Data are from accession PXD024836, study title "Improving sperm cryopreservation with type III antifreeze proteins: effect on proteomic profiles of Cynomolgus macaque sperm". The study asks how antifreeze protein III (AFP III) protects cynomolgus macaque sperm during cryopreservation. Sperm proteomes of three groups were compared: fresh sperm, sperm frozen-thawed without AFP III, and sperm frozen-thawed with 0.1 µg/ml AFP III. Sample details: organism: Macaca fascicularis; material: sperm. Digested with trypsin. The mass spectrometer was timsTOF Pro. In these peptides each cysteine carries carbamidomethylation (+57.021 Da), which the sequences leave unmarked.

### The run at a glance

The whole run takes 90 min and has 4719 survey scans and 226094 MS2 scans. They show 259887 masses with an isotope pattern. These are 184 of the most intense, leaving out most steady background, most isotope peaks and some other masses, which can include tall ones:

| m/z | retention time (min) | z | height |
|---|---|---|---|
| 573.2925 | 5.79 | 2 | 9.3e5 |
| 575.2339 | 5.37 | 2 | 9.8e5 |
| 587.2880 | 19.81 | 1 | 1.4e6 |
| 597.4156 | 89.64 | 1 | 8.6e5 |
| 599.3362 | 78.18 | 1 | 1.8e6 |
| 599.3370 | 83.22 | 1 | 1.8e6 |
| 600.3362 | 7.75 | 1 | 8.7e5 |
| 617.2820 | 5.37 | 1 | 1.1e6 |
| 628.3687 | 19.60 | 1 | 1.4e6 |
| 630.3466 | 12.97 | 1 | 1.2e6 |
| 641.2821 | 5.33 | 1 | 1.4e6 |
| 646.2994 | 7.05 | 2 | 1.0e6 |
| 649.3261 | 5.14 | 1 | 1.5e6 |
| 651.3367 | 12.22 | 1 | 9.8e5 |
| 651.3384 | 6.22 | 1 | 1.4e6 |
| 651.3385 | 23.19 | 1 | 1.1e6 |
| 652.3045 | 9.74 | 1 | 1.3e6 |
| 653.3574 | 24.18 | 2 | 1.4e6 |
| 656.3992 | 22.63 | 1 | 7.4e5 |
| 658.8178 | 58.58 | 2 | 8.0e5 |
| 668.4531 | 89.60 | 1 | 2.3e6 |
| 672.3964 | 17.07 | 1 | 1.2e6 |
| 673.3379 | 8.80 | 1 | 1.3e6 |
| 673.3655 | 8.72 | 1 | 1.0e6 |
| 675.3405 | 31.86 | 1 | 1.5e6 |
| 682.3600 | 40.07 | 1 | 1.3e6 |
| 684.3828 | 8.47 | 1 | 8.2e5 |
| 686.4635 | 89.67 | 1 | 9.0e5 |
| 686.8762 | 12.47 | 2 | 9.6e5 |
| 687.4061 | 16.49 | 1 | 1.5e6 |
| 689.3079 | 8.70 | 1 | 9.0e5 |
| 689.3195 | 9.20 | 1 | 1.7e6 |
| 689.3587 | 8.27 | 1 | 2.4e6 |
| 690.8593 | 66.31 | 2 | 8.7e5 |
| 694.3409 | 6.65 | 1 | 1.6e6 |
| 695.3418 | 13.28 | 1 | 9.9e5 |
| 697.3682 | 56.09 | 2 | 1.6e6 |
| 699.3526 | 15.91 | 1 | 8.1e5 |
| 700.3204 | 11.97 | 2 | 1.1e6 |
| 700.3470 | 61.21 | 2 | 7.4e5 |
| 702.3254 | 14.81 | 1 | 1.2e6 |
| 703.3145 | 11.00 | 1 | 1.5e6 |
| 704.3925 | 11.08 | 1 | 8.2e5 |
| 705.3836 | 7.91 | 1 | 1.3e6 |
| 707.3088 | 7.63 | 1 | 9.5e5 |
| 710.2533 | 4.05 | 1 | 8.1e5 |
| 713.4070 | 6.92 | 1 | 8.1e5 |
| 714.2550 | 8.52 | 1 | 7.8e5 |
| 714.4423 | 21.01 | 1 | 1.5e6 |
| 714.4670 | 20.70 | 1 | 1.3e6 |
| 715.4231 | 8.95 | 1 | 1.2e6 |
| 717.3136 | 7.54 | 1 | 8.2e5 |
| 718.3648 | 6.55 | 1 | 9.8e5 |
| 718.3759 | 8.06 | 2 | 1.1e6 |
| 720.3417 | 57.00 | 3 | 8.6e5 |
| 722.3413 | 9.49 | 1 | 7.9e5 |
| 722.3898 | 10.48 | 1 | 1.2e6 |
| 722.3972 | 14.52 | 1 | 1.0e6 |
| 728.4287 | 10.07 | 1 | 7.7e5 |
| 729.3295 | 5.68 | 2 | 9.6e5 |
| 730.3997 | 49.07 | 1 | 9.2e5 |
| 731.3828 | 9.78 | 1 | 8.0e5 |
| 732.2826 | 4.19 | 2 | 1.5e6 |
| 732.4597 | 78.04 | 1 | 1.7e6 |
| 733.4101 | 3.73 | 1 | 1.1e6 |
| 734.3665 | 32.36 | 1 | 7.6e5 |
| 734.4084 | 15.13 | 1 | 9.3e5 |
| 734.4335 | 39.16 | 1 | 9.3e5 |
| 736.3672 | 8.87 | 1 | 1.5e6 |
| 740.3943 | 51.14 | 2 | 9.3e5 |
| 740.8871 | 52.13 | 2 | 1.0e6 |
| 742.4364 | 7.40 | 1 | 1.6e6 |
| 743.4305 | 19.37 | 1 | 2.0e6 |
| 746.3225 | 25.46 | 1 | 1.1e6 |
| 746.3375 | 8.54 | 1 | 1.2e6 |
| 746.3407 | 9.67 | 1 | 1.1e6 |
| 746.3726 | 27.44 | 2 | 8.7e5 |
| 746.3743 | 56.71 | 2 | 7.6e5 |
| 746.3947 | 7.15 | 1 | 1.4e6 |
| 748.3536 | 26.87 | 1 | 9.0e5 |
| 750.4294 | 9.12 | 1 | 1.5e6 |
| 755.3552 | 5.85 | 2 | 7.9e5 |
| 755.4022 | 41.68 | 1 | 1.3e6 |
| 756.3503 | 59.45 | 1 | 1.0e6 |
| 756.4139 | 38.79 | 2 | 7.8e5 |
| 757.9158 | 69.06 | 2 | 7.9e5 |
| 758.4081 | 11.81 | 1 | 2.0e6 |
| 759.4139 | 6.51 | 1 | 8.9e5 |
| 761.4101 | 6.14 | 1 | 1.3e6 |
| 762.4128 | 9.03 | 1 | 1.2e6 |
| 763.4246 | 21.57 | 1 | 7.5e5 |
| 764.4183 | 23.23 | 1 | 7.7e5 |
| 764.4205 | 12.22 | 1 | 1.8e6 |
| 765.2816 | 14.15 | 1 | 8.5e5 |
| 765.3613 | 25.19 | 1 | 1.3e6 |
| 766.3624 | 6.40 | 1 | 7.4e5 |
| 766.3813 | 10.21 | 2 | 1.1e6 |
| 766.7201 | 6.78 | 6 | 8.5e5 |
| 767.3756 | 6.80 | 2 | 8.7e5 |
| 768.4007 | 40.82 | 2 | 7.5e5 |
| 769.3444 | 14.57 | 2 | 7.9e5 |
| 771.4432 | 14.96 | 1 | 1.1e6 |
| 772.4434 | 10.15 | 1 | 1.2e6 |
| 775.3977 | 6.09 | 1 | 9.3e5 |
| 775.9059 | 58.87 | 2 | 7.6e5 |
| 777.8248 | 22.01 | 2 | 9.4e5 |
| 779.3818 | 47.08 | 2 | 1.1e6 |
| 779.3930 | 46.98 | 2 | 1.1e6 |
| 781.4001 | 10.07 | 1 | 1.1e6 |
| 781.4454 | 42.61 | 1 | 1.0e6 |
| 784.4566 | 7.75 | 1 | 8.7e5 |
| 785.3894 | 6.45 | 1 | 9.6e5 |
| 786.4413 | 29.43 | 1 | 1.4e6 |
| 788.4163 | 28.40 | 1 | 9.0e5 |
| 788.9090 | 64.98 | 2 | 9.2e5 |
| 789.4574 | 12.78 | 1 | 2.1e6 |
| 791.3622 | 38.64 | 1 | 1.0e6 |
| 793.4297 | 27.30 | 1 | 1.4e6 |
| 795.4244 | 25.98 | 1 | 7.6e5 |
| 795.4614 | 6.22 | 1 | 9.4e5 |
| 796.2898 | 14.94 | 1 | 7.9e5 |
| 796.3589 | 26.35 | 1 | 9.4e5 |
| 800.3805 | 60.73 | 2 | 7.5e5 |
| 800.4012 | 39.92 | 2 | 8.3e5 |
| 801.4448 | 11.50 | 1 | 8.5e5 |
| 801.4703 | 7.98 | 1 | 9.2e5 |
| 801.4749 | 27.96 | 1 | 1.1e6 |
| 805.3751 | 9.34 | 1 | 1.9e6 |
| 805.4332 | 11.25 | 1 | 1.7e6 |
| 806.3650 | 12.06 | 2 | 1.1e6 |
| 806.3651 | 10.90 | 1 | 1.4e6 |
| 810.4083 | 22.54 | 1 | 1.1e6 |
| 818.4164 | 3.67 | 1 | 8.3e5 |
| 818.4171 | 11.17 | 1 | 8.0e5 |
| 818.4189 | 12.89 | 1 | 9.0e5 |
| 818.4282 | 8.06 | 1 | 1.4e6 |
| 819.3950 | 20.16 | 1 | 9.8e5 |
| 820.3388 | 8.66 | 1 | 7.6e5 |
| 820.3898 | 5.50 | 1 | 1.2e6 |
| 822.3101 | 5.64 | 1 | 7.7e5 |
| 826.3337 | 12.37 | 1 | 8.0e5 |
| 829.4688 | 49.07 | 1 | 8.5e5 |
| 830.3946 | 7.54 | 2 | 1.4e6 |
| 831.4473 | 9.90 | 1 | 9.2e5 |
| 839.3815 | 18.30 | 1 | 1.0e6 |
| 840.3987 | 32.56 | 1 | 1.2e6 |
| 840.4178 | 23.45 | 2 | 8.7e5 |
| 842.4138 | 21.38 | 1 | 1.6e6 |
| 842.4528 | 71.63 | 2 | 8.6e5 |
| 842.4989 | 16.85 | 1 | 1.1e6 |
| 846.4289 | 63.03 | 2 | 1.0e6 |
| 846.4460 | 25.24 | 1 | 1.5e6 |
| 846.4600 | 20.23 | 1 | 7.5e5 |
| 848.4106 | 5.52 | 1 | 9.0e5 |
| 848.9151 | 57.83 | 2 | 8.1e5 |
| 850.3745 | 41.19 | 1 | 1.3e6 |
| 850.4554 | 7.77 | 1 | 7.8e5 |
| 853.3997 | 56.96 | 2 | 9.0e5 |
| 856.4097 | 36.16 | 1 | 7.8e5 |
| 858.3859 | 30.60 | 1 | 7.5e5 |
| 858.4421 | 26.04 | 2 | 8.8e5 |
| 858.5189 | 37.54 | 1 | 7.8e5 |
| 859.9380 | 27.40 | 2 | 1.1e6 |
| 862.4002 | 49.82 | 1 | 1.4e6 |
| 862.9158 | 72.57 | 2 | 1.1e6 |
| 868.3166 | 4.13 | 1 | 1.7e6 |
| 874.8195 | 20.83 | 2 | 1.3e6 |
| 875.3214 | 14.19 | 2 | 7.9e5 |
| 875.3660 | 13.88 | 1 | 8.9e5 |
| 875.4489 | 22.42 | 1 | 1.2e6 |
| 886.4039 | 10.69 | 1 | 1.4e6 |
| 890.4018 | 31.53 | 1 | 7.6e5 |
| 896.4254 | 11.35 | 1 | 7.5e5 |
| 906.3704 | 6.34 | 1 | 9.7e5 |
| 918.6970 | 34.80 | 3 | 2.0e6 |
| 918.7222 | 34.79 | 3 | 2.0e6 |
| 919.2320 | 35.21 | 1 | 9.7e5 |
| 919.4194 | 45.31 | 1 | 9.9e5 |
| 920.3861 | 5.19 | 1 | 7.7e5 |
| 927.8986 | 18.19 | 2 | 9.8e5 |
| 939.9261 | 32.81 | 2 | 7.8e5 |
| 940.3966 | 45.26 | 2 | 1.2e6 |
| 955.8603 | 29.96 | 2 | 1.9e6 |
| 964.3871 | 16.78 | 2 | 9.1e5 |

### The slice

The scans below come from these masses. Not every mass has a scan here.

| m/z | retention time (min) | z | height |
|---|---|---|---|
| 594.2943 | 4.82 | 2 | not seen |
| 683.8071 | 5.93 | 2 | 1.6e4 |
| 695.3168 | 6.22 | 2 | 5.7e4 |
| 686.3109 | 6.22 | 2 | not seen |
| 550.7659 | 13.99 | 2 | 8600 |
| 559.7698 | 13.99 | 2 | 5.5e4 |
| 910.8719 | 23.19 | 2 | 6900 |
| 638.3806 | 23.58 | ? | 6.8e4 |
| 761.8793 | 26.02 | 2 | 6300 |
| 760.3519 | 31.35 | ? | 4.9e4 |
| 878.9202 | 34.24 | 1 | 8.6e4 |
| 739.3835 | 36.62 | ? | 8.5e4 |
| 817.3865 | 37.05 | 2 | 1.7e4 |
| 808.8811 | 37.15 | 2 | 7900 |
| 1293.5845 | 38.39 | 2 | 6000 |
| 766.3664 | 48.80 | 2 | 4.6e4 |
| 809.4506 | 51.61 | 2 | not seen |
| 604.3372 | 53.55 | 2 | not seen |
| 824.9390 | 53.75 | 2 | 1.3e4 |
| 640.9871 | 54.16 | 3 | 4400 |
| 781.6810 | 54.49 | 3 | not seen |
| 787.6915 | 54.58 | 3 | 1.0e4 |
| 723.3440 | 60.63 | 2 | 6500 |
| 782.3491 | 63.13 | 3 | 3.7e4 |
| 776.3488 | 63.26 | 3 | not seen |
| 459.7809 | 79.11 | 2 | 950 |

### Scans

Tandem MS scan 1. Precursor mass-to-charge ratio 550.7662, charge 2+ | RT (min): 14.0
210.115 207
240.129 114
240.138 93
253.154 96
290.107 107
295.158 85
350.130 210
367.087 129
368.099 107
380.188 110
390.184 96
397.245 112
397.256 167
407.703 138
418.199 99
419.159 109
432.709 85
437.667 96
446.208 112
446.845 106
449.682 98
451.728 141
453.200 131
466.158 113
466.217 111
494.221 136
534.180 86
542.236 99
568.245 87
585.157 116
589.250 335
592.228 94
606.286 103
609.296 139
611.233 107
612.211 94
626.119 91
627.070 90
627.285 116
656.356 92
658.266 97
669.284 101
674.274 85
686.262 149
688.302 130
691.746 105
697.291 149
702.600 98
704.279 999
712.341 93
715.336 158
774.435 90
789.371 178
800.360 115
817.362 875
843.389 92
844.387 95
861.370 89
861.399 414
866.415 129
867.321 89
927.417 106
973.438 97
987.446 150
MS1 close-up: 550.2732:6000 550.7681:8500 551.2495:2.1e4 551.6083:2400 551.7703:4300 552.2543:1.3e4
Match: LGSFSDD[Dehydrated]LHK [30%] / LGS[Dehydrated]FSDDLHK [25%] / LGSFSD[Dehydrated]DLHK [25%] / LGSFS[Dehydrated]DDLHK [5%]
Too few site-determining ions to place the modification firmly.
Fragment ions under the best match: [(704.279, "b7+"), (817.362, "b8+"), (589.250, "b6-H2O+"), (350.130, "int. FSD"), (789.371, "a8+"), (397.256, "y3+"), (987.446, "y9+"), (686.262, "b7-H2O+"), (609.296, "y5+"), (494.221, "y9++"), (844.387, "y7+ isotope"), (240.138, "b3-H2O+"), (843.389, "y7+")]

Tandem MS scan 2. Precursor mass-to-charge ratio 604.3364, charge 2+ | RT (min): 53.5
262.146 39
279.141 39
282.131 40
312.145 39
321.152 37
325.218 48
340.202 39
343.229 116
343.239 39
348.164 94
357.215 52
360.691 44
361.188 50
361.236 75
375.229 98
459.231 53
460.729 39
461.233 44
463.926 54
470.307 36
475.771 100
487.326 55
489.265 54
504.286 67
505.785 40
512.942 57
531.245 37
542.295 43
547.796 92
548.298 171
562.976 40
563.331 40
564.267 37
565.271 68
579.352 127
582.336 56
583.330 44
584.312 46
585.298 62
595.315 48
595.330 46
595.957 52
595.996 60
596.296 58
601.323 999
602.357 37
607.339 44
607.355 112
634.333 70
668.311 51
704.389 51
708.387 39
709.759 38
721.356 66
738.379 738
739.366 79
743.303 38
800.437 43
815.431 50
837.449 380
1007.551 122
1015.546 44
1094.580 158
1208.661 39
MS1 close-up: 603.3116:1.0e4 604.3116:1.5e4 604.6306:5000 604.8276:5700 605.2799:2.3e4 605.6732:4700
Match: LSGIVHPELSR [50%] / LSGLVHPELSR [50%]
I/L variants: identical fragment masses.
Fragment ions under the best match: [(601.323, "y5+"), (738.379, "y6+"), (837.449, "y7+"), (1094.580, "y10+"), (579.352, "a6+"), (1007.551, "y9+"), (607.355, "b6+"), (475.771, "y8++"), (375.229, "y3+"), (547.796, "y10++"), (504.286, "y9++"), (721.356, "y6-NH3+"), (357.215, "y3-H2O+"), (704.389, "b7+"), (361.188, "y6-NH3++"), (815.431, "b8-H2O+"), (595.330, "prec-H2O++"), (1015.546, "b10-H2O+"), (360.691, "y6-H2O++"), (262.146, "y2+")]

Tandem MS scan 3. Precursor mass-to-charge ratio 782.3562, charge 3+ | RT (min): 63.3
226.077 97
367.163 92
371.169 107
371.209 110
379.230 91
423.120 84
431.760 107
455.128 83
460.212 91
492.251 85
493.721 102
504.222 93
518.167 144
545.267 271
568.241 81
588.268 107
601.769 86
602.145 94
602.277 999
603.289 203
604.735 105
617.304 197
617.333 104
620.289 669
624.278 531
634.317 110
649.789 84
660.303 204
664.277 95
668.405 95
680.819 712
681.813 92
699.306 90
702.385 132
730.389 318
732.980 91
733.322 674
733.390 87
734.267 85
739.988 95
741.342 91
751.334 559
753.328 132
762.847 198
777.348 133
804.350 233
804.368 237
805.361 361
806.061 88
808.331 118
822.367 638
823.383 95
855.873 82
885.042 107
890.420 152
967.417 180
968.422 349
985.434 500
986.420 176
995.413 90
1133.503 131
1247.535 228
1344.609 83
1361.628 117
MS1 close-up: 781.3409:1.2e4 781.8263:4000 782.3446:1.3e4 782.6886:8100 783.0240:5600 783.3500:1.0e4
Match: LPCVFICENNLYAMGTSAER [99%]
Fragment ions: [(602.277, "y6-H2O+"), (733.322, "y7-H2O+"), (620.289, "y6+"), (822.367, "y8+"), (751.334, "y7+"), (985.434, "y9+"), (968.422, "y9-NH3+"), (730.389, "b6+"), (545.267, "y5-H2O+"), (804.368, "y8-H2O+"), (1247.535, "b10+"), (617.304, "b5+"), (967.417, "y9-H2O+"), (890.420, "b7+"), (1133.503, "b9+"), (808.331, "y14++"), (371.169, "b3+"), (504.222, "int. PCVF"), (367.163, "y7-H2O++"), (855.873, "y15-H2O++")]

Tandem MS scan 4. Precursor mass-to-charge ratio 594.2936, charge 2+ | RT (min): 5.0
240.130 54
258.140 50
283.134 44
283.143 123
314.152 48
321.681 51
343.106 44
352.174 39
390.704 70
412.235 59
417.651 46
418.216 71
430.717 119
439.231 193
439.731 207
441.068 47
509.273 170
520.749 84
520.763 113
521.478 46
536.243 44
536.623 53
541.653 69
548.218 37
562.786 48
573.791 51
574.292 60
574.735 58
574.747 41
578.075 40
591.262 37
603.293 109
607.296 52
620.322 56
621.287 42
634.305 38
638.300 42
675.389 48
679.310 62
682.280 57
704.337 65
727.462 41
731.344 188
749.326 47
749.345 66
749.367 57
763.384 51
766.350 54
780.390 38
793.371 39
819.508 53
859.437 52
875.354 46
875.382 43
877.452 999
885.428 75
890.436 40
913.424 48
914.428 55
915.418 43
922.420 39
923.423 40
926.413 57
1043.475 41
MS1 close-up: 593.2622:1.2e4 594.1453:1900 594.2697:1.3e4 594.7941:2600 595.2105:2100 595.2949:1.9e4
Match: FYPDRPHQK [99%]
Fragment ions: [(877.452, "y7+"), (439.731, "y7++ isotope"), (439.231, "y7++"), (509.273, "y4+"), (283.143, "a2+"), (430.717, "y7-NH3++"), (520.763, "y8++"), (603.293, "int. PDRPH"), (885.428, "a7+"), (390.704, "y6++"), (679.310, "b5+"), (914.428, "b7+ isotope"), (859.437, "y7-H2O+"), (763.384, "y6-NH3+"), (258.140, "y2-NH3+"), (913.424, "b7+"), (780.390, "y6+")]

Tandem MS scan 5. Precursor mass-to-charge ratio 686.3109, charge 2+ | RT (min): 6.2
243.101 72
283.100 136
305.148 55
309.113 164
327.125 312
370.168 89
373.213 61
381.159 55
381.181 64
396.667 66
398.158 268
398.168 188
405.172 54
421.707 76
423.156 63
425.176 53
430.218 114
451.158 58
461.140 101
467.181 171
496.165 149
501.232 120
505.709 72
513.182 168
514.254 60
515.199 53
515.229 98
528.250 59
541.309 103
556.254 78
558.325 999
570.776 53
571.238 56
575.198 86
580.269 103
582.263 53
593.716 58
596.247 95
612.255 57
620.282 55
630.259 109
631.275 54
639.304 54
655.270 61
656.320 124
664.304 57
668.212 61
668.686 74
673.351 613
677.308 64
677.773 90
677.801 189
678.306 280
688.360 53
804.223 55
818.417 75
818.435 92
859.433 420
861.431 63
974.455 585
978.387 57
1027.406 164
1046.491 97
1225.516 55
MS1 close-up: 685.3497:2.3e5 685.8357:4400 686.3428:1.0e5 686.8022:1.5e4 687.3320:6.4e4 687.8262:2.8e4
Match: [Glu->pyro-Glu]-ETNADWDGRPTK [75%]
Fragment ions: [(558.325, "y5+"), (673.351, "y6+"), (974.455, "y8+"), (859.433, "y7+"), (327.125, "b3+"), (398.158, "b4+"), (513.182, "b5+"), (309.113, "b3-H2O+"), (1027.406, "b9+"), (656.320, "y6-NH3+"), (430.218, "y7++"), (580.269, "y10++"), (515.229, "int. WDGR"), (370.168, "a4+"), (421.707, "y7-NH3++"), (677.308, "prec-H2O++")]

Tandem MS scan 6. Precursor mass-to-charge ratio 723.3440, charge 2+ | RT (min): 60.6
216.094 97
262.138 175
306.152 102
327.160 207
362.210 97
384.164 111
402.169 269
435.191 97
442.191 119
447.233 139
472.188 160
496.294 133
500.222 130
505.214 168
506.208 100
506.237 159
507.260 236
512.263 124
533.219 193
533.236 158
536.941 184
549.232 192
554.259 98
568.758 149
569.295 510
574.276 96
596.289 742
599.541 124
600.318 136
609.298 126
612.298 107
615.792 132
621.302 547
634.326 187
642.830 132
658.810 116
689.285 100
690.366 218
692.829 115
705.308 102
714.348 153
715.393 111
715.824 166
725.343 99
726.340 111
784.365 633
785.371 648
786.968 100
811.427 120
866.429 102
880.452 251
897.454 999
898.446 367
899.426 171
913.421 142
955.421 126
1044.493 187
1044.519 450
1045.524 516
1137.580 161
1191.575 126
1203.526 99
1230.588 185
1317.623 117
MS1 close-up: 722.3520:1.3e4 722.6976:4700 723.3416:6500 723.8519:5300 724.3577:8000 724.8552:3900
Match: NTWFLYNFGQR [99%]
Fragment ions: [(897.454, "y7+"), (784.365, "y6+"), (621.302, "y5+"), (1045.524, "y8+ isotope"), (1044.519, "y8+"), (402.169, "b3+"), (507.260, "y4+"), (549.232, "b4+"), (1230.588, "y9+"), (447.233, "int. WFL"), (615.792, "y9++"), (384.164, "b3-H2O+"), (216.094, "b2+")]

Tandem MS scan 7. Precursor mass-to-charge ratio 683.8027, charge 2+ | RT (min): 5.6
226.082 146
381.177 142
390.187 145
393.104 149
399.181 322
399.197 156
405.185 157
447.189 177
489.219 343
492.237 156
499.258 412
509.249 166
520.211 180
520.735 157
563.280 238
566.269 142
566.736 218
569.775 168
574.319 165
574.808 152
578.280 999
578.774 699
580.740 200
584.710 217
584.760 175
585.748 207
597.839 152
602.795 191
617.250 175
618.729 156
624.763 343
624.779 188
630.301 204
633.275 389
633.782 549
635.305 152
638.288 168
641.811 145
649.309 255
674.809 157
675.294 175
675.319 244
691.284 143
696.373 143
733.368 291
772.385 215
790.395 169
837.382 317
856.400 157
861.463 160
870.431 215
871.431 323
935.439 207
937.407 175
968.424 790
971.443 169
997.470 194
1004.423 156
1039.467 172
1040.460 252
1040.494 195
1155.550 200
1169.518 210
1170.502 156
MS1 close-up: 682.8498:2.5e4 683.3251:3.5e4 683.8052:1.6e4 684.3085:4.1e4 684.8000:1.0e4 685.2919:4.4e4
Match: TPEAMSTSGDKDK [99%]
Fragment ions: [(968.424, "y9+"), (633.782, "y12++ isotope"), (633.275, "y12++"), (399.181, "b4+"), (837.382, "y8+"), (649.309, "y6+"), (624.779, "y12-NH3++"), (584.760, "y11++"), (617.250, "b6+"), (675.294, "prec-NH3++"), (1039.467, "y10+"), (674.809, "prec-H2O++"), (381.177, "b4-H2O+")]

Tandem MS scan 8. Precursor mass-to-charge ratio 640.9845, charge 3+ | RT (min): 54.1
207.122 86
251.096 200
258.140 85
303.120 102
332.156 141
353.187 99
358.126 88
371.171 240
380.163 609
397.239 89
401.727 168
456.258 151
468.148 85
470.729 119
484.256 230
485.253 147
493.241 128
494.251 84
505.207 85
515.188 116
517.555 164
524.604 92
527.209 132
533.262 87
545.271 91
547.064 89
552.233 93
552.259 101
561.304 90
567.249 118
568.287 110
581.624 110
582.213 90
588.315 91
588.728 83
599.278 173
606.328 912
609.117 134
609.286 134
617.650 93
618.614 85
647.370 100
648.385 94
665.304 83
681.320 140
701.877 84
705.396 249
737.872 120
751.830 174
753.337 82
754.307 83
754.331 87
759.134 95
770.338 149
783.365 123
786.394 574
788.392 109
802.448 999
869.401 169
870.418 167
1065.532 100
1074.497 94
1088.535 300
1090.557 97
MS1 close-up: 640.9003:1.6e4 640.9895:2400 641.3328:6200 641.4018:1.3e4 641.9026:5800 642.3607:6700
Match: YSVPLCIDGNPVLLSHH [90%]
Fragment ions: [(802.448, "y7+"), (606.328, "y5+"), (380.163, "y3+"), (786.394, "y14++"), (1088.535, "y10+"), (705.396, "y6+"), (371.171, "int. PLC"), (484.256, "int. PLCI"), (251.096, "b2+"), (599.278, "int. PLCID"), (401.727, "y7++"), (332.156, "b3-H2O+"), (493.241, "y4+"), (737.872, "y13++"), (588.315, "y5-H2O+"), (397.239, "int. SVPL")]

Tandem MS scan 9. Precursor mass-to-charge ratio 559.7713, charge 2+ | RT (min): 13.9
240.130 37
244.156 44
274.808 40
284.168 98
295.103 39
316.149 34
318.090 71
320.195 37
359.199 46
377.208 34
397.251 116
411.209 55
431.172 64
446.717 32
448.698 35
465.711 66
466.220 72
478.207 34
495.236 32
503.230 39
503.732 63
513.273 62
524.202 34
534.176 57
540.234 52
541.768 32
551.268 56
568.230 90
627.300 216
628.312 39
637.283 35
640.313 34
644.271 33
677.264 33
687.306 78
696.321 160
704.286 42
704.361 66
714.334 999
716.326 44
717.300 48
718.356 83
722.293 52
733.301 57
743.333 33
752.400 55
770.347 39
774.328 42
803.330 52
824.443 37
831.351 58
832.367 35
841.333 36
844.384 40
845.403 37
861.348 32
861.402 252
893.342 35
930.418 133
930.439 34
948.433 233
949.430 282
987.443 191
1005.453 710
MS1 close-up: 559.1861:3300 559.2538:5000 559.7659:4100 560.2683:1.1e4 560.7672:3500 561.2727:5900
Match: LGSFSDDLHK [99%]
Fragment ions: [(714.334, "y6+"), (1005.453, "y9+"), (861.402, "y7+"), (948.433, "y8+"), (627.300, "y5+"), (987.443, "y9-H2O+"), (696.321, "y6-H2O+"), (930.418, "y8-H2O+"), (397.251, "y3+"), (284.168, "y2+"), (318.090, "int. SDD"), (465.711, "y8-H2O++"), (431.172, "int. SDDL"), (722.293, "b7+"), (704.286, "b7-H2O+"), (503.230, "y9++"), (240.130, "b3-H2O+")]

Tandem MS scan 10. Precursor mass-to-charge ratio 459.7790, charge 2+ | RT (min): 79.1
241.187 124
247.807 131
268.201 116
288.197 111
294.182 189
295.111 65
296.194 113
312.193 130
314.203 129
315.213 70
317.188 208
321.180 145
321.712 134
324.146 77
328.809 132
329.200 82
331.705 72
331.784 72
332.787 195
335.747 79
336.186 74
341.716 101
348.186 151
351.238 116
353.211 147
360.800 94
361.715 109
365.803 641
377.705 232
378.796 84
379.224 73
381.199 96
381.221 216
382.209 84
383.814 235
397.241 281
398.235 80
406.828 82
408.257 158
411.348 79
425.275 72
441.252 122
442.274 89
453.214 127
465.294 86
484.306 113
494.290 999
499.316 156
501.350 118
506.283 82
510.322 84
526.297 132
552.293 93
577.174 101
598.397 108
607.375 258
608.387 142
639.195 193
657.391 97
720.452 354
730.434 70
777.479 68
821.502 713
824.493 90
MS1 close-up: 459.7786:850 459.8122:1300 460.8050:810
Match: PTLLSLFK [95%]
Fragment ions: [(494.290, "y4+"), (821.502, "y7+"), (720.452, "y6+"), (607.375, "y5+"), (294.182, "y2+"), (348.186, "int. SLF"), (312.193, "b3+"), (314.203, "int. LLS"), (296.194, "int. LLS-H2O"), (425.275, "b4+")]

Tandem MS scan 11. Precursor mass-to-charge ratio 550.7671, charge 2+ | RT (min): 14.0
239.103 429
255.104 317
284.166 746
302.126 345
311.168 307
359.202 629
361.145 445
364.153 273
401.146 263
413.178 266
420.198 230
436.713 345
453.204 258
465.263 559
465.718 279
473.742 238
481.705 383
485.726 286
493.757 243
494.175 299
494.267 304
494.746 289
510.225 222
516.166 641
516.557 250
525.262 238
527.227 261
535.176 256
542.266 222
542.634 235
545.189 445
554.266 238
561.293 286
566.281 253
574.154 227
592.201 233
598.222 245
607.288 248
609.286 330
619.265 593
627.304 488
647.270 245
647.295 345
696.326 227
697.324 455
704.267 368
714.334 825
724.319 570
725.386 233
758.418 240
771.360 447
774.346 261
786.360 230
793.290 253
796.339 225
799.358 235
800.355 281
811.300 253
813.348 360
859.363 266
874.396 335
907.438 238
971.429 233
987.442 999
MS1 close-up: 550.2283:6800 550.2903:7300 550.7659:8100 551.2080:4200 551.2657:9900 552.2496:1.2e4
Against scan 9, the neutral mass is about 18.01 Da lighter. Shared peaks include that scan's y2+, y5+ and y6+. Moved by the same mass: that scan's y9+ to 987.442.
Match: LGS[Dehydrated]FSDDLHK [65%] / LGSFSDD[Dehydrated]LHK [15%] / LGSFS[Dehydrated]DDLHK [5%]
Too few site-determining ions to place the modification firmly.
Fragment ions under the best match: [(987.442, "y9+"), (714.334, "y6+"), (284.166, "y2+"), (627.304, "y5+"), (361.145, "int. GS[Dehydrated]FS"), (494.267, "y4-H2O+"), (465.718, "y8++"), (799.358, "b8-H2O+"), (696.326, "y6-H2O+")]

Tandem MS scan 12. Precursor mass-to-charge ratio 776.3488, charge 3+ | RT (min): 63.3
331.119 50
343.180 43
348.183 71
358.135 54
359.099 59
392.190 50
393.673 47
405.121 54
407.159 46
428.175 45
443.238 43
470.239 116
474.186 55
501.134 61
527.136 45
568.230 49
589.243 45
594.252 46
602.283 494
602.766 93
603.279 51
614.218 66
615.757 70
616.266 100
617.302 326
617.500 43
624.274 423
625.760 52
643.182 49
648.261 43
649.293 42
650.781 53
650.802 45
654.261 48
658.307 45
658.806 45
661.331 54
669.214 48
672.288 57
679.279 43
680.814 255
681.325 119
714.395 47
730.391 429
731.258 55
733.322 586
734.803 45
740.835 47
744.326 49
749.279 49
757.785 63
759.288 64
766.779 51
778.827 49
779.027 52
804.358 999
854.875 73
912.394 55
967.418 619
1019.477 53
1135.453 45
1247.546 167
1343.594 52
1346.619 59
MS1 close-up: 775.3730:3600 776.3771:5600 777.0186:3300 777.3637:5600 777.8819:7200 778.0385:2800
Match: LPCVFICENNLYAMGT[Dehydrated]SAER [15%] / LPCVFICENNLYAMGTS[Dehydrated]AER [10%] / LPCVFICENNLYAMGTSAE[Dehydrated]R [10%]
Too few site-determining ions to place the modification firmly.
Fragment ions under the best match: [(804.358, "y8+"), (967.418, "y9+"), (733.322, "y7+"), (602.283, "y6+"), (730.391, "b6+"), (617.302, "b5+"), (1247.546, "b10+"), (470.239, "b4+"), (1343.594, "b11-NH3+"), (393.673, "y8-H2O++"), (343.180, "a3+")]

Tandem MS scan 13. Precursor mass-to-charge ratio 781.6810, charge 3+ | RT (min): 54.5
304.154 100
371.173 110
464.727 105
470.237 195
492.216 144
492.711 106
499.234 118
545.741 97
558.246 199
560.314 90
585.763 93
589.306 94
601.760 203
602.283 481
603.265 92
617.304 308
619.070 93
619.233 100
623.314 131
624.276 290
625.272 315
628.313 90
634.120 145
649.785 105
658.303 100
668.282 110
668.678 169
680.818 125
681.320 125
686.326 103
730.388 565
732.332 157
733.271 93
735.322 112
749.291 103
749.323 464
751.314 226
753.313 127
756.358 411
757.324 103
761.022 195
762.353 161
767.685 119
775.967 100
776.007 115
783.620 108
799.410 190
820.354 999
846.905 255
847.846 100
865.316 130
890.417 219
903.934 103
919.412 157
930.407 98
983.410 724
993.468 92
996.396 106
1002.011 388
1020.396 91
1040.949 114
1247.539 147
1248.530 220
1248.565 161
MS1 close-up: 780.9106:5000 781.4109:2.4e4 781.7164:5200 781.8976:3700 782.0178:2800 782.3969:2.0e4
Match: LPCVFICENNLYAM[Oxidation]GT[Dehydrated]SAER [45%] / LPCVFICENNLYAM[Oxidation]GTS[Dehydrated]AER [30%] / LPCVFICENNLYAM[Oxidation]GTSAE[Dehydrated]R [10%]
Too few site-determining ions to place the modification firmly.
Fragment ions under the best match: [(820.354, "y8+"), (983.410, "y9+"), (730.388, "b6+"), (602.283, "y6+"), (749.323, "y7+"), (756.358, "y8-CH4SO+"), (617.304, "b5+"), (890.417, "b7+"), (470.237, "b4+"), (919.412, "y9-CH4SO+"), (1247.539, "b10+"), (492.216, "y9++"), (776.007, "prec-NH3+++"), (371.173, "b3+"), (304.154, "y2+"), (589.306, "a5+")]

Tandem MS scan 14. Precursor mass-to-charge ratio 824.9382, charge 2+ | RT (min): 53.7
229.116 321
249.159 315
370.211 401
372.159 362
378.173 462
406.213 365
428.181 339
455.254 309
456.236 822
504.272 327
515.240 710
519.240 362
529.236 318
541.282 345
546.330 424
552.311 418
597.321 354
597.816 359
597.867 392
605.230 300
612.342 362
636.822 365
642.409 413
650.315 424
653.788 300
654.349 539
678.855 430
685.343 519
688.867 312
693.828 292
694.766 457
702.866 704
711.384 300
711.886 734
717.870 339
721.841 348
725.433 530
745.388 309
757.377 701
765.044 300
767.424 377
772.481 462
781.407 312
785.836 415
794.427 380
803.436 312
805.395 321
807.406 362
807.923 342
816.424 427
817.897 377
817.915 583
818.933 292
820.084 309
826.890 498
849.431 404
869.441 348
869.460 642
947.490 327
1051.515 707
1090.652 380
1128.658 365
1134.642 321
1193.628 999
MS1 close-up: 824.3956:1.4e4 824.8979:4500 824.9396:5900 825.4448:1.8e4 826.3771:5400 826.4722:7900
Match: DLLNPNLLAGIHCAK [99%]
Fragment ions: [(1193.628, "y11+"), (456.236, "b4+"), (515.240, "y4+"), (869.460, "y8+"), (654.349, "y12++"), (685.343, "y6+"), (378.173, "y3+"), (816.424, "prec-NH3++"), (650.315, "b6-NH3+"), (767.424, "y14++"), (597.321, "y11++"), (229.116, "b2+"), (1134.642, "b11+")]

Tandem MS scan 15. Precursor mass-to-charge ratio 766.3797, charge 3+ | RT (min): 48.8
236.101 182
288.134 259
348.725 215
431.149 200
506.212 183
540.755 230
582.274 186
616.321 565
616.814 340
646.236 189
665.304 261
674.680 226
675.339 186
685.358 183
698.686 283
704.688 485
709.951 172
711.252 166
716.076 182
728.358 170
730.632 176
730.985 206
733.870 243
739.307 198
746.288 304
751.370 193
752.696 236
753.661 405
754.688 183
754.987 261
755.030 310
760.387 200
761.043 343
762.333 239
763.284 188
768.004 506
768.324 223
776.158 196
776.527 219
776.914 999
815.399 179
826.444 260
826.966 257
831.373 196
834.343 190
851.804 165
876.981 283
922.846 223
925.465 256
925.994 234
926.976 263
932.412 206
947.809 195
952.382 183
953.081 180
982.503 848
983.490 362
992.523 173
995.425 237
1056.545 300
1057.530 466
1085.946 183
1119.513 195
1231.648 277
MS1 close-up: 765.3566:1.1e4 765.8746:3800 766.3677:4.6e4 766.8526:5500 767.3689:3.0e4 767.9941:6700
Match: no reliable match

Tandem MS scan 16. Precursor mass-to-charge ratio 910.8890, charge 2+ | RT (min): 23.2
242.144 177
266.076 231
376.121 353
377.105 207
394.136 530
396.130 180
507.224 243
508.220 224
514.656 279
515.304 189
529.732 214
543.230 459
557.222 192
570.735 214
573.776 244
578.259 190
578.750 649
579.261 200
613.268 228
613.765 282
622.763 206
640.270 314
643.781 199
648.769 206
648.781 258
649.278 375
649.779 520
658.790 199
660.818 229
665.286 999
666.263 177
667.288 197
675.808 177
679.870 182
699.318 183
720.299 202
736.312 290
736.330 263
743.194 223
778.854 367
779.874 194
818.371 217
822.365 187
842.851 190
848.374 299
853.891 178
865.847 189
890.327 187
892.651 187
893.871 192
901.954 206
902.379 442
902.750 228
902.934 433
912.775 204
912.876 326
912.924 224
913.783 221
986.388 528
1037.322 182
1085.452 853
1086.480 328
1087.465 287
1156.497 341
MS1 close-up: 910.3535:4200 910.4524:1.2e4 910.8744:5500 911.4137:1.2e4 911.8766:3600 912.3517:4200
Match: QTMSHDSQAVASALQSC [80%]
Fragment ions: [(665.286, "y6+"), (1085.452, "b10+"), (578.750, "b11++"), (394.136, "y3+"), (986.388, "b9+"), (649.779, "b13-NH3++ isotope"), (543.230, "b10++"), (902.379, "prec-NH3++"), (649.278, "b13-NH3++"), (376.121, "y3-H2O+"), (1156.497, "b11+"), (613.765, "b12-NH3++"), (736.330, "y7+"), (648.781, "b13-H2O++"), (507.224, "y4+"), (266.076, "y2+"), (613.268, "b12-H2O++"), (818.371, "y8-NH3+"), (377.105, "y3-NH3+"), (578.259, "y5+")]

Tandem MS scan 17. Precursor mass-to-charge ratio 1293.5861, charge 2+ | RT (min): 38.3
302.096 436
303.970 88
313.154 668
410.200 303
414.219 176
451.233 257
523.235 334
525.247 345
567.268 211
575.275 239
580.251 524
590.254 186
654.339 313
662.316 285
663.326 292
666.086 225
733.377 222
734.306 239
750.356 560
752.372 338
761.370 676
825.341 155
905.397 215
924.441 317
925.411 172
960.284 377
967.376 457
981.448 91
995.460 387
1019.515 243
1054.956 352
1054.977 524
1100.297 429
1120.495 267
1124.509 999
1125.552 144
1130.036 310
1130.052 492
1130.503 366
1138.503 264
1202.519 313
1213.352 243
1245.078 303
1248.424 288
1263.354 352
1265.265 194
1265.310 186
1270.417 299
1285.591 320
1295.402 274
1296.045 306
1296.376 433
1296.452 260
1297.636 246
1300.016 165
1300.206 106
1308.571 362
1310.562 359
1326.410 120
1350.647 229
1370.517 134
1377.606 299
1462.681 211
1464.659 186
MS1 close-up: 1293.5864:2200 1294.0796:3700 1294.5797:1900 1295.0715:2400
Match: no reliable match

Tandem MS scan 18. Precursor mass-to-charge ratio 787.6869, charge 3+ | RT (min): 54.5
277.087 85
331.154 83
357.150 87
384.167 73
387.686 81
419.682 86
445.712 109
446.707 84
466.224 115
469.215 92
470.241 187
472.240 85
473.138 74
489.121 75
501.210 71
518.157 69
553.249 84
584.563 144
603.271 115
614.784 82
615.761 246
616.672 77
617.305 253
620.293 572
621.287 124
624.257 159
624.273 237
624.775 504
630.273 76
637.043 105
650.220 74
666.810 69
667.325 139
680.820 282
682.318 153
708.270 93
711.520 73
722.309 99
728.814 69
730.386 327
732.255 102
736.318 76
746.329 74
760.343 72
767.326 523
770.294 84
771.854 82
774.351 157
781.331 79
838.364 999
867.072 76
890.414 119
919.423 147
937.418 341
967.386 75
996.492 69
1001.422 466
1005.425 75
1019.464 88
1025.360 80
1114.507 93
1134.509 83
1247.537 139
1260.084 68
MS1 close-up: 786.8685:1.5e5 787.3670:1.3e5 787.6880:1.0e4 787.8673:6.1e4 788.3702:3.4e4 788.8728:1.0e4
Against scan 3, this peptide measures about 15.99 Da heavier. Shared peaks include that scan's b5+, b6+, b7+, b10+ and y6+. Shifted by that mass: scan 3's y7+ to 767.326, y8+ to 838.364, y9+ to 1001.422.
Match: LPCVFICENNLYAM[Oxidation]GTSAER [99%]
Fragment ions: [(838.364, "y8+"), (620.293, "y6+"), (767.326, "y7+"), (1001.422, "y9+"), (730.386, "b6+"), (617.305, "b5+"), (470.241, "b4+"), (1247.537, "b10+"), (890.414, "b7+"), (603.271, "y6-NH3+"), (1114.507, "y10+"), (469.215, "y9-CH4SO++"), (1019.464, "b8+"), (419.682, "y8++"), (614.784, "y11++"), (387.686, "y8-CH4SO++"), (736.318, "y13++"), (384.167, "y7++"), (501.210, "y9++"), (518.157, "int. CENN")]

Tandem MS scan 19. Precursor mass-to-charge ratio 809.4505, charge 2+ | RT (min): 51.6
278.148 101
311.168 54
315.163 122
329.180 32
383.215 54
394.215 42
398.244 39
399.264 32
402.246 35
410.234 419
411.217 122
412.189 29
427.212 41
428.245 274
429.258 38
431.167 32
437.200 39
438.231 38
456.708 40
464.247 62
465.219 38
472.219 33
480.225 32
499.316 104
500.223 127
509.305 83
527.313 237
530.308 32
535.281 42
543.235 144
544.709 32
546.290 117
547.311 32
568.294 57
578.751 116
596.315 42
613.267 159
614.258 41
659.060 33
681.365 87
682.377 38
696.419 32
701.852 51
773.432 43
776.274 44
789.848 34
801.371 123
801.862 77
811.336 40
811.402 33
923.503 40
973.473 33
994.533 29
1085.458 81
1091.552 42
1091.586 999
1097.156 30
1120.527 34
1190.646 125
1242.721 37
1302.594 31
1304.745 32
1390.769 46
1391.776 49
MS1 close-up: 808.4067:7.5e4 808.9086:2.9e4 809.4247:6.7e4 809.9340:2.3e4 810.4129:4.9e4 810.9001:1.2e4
Match: VQSIVPALEIANAHR [99%]
Fragment ions: [(1091.586, "y10+"), (410.234, "b4-H2O+"), (428.245, "b4+"), (527.313, "b5+"), (1190.646, "y11+"), (315.163, "b3+"), (411.217, "b4-NH3+"), (546.290, "y10++"), (499.316, "a5+"), (681.365, "y6+"), (509.305, "b5-H2O+"), (568.294, "y5+"), (383.215, "y3+"), (311.168, "int. QSI-H2O"), (1391.776, "y13+ isotope"), (1390.769, "y13+"), (923.503, "y8+"), (329.180, "int. QSI"), (480.225, "y4-NH3+"), (994.533, "y9+")]

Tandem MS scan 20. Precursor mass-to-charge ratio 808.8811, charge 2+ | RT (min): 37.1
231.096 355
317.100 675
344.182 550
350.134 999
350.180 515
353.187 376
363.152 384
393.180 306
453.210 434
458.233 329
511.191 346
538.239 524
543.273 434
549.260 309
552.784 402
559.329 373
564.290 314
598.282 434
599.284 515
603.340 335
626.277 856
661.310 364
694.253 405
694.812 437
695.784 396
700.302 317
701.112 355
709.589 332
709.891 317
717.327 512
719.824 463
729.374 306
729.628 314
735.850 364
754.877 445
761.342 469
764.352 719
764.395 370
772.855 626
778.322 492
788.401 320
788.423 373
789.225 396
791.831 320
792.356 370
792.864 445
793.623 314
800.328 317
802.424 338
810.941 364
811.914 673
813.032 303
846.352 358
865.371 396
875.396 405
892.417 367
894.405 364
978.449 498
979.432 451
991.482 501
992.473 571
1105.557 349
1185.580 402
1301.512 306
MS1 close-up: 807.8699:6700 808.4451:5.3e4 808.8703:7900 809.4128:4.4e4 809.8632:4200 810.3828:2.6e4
Match: AYDYLVQNTSFAN[Ammonia-loss]K [30%]
Fragment ions: [(350.134, "b3+"), (626.277, "b5+"), (764.352, "y7+"), (991.482, "y9+"), (598.282, "a5+"), (875.396, "y8-NH3+"), (552.784, "y10++"), (892.417, "y8+"), (549.260, "y5+")]

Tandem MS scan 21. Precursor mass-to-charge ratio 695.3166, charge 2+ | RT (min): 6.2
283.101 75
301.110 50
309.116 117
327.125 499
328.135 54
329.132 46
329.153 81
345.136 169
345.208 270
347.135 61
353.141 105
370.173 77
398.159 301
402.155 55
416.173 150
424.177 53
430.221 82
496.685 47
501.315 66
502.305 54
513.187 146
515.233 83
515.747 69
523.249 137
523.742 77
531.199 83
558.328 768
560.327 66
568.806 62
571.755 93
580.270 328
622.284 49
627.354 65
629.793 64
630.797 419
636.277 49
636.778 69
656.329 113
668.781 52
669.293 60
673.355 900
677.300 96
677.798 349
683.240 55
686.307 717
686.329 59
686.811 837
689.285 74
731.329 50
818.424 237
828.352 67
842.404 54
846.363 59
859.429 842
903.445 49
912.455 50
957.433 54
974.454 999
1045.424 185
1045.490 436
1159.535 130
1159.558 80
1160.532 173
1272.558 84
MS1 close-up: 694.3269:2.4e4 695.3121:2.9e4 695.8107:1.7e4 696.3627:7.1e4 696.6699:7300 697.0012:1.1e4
Match: ETNADWDGRPTK [99%]
Fragment ions: [(974.454, "y8+"), (673.355, "y6+"), (859.429, "y7+"), (686.811, "prec-NH3++"), (558.328, "y5+"), (686.307, "prec-H2O++"), (327.125, "b3-H2O+"), (1045.490, "y9+"), (630.797, "y11++"), (580.270, "y10++"), (398.159, "b4-H2O+"), (345.208, "y3+"), (1045.424, "b9+"), (345.136, "b3+"), (416.173, "b4+"), (513.187, "b5-H2O+"), (523.249, "y9++"), (656.329, "y6-NH3+"), (571.755, "y10-NH3++"), (515.233, "int. WDGR"), (531.199, "b5+"), (430.221, "y7++"), (329.153, "int. DGR"), (1159.558, "y10+"), (501.315, "y4+"), (402.155, "int. TNAD"), (957.433, "y8-NH3+"), (842.404, "y7-NH3+"), (301.110, "int. NAD"), (622.284, "y11-NH3++")]

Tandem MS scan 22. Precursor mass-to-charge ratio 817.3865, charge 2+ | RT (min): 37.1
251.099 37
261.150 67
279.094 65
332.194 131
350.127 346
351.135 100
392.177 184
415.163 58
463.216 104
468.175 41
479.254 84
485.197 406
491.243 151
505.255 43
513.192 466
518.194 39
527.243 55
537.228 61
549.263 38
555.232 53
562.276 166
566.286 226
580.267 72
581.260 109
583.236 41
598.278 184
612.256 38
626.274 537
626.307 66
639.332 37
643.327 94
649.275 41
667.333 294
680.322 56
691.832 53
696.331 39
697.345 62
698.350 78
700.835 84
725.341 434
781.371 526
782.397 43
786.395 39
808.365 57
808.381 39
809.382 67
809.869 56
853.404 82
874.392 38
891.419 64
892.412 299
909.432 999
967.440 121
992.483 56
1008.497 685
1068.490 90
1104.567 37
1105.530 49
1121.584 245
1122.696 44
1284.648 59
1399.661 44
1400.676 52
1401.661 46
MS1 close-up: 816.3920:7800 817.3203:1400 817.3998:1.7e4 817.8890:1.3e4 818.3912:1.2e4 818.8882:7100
Match: AYDYLVQNTSFANK [99%]
Fragment ions: [(909.432, "y8+"), (1008.497, "y9+"), (626.274, "b5+"), (781.371, "y7+"), (513.192, "b4+"), (725.341, "b6+"), (485.197, "a4+"), (350.127, "b3+"), (892.412, "y8-NH3+"), (667.333, "y6+"), (1121.584, "y10+"), (566.286, "y5+"), (598.278, "a5+"), (392.177, "int. DYL"), (491.243, "int. DYLV"), (967.440, "b8+"), (1068.490, "b9+"), (479.254, "y4+"), (853.404, "b7+"), (261.150, "y2+"), (279.094, "int. YD"), (891.419, "y8-H2O+"), (697.345, "a6+"), (1284.648, "y11+"), (691.832, "y12-NH3++"), (1400.676, "y12+ isotope"), (1399.661, "y12+"), (808.381, "prec-H2O++"), (549.263, "y5-NH3+"), (251.099, "int. YD-CO"), (1104.567, "y10-NH3+")]

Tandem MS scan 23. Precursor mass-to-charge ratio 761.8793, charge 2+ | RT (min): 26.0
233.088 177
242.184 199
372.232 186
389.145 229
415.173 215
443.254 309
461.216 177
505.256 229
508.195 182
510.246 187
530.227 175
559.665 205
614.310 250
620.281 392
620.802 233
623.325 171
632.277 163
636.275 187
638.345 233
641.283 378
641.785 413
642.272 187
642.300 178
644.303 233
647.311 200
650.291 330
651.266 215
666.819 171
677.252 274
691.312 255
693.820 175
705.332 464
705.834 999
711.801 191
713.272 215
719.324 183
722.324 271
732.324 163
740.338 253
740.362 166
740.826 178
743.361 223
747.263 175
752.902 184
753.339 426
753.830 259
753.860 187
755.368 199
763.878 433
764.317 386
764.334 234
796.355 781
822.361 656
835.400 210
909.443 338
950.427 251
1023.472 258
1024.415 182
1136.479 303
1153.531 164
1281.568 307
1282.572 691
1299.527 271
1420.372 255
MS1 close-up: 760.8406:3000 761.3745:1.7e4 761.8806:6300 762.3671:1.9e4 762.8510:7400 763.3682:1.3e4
Match: IKEENLFCDNIK [99%]
Fragment ions: [(796.355, "y6+"), (705.332, "y11++"), (641.785, "y10++ isotope"), (641.283, "y10++"), (909.443, "y7+"), (1281.568, "y10+"), (1023.472, "y8+"), (614.310, "b5+"), (242.184, "b2+"), (632.277, "b10++")]

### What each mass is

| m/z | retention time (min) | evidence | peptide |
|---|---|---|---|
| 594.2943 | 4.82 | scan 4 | FYPDRPHQK |
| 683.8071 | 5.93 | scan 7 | TPEAMSTSGDKDK |
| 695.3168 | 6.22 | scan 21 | ETNADWDGRPTK |
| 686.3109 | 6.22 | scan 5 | [Glu->pyro-Glu]-ETNADWDGRPTK (uncertain) |
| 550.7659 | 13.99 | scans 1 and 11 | LGS[Dehydrated]FSDDLHK (site uncertain) |
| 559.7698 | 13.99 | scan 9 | LGSFSDDLHK |
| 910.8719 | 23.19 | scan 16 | QTMSHDSQAVASALQSC (uncertain) |
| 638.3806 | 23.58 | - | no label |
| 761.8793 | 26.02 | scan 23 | IKEENLFCDNIK |
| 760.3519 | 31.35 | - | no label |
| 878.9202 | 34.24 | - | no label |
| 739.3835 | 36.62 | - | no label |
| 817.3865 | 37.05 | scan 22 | AYDYLVQNTSFANK |
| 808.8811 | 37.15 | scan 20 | AYDYLVQNTSFAN[Ammonia-loss]K (only a guess) |
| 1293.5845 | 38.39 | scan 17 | no label |
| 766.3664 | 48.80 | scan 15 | no label |
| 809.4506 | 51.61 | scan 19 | VQSIVPALEIANAHR |
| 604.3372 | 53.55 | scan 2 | LSGIVHPELSR (I or L uncertain) |
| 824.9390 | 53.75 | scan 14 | DLLNPNLLAGIHCAK |
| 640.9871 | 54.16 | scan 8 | YSVPLCIDGNPVLLSHH |
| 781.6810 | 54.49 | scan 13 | LPCVFICENNLYAM[Oxidation]GT[Dehydrated]SAER (site uncertain) |
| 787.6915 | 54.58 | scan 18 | LPCVFICENNLYAM[Oxidation]GTSAER |
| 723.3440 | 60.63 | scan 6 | NTWFLYNFGQR |
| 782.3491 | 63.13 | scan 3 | LPCVFICENNLYAMGTSAER |
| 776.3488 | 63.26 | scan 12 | LPCVFICENNLYAMGT[Dehydrated]SAER (only a guess) |
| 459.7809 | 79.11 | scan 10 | PTLLSLFK |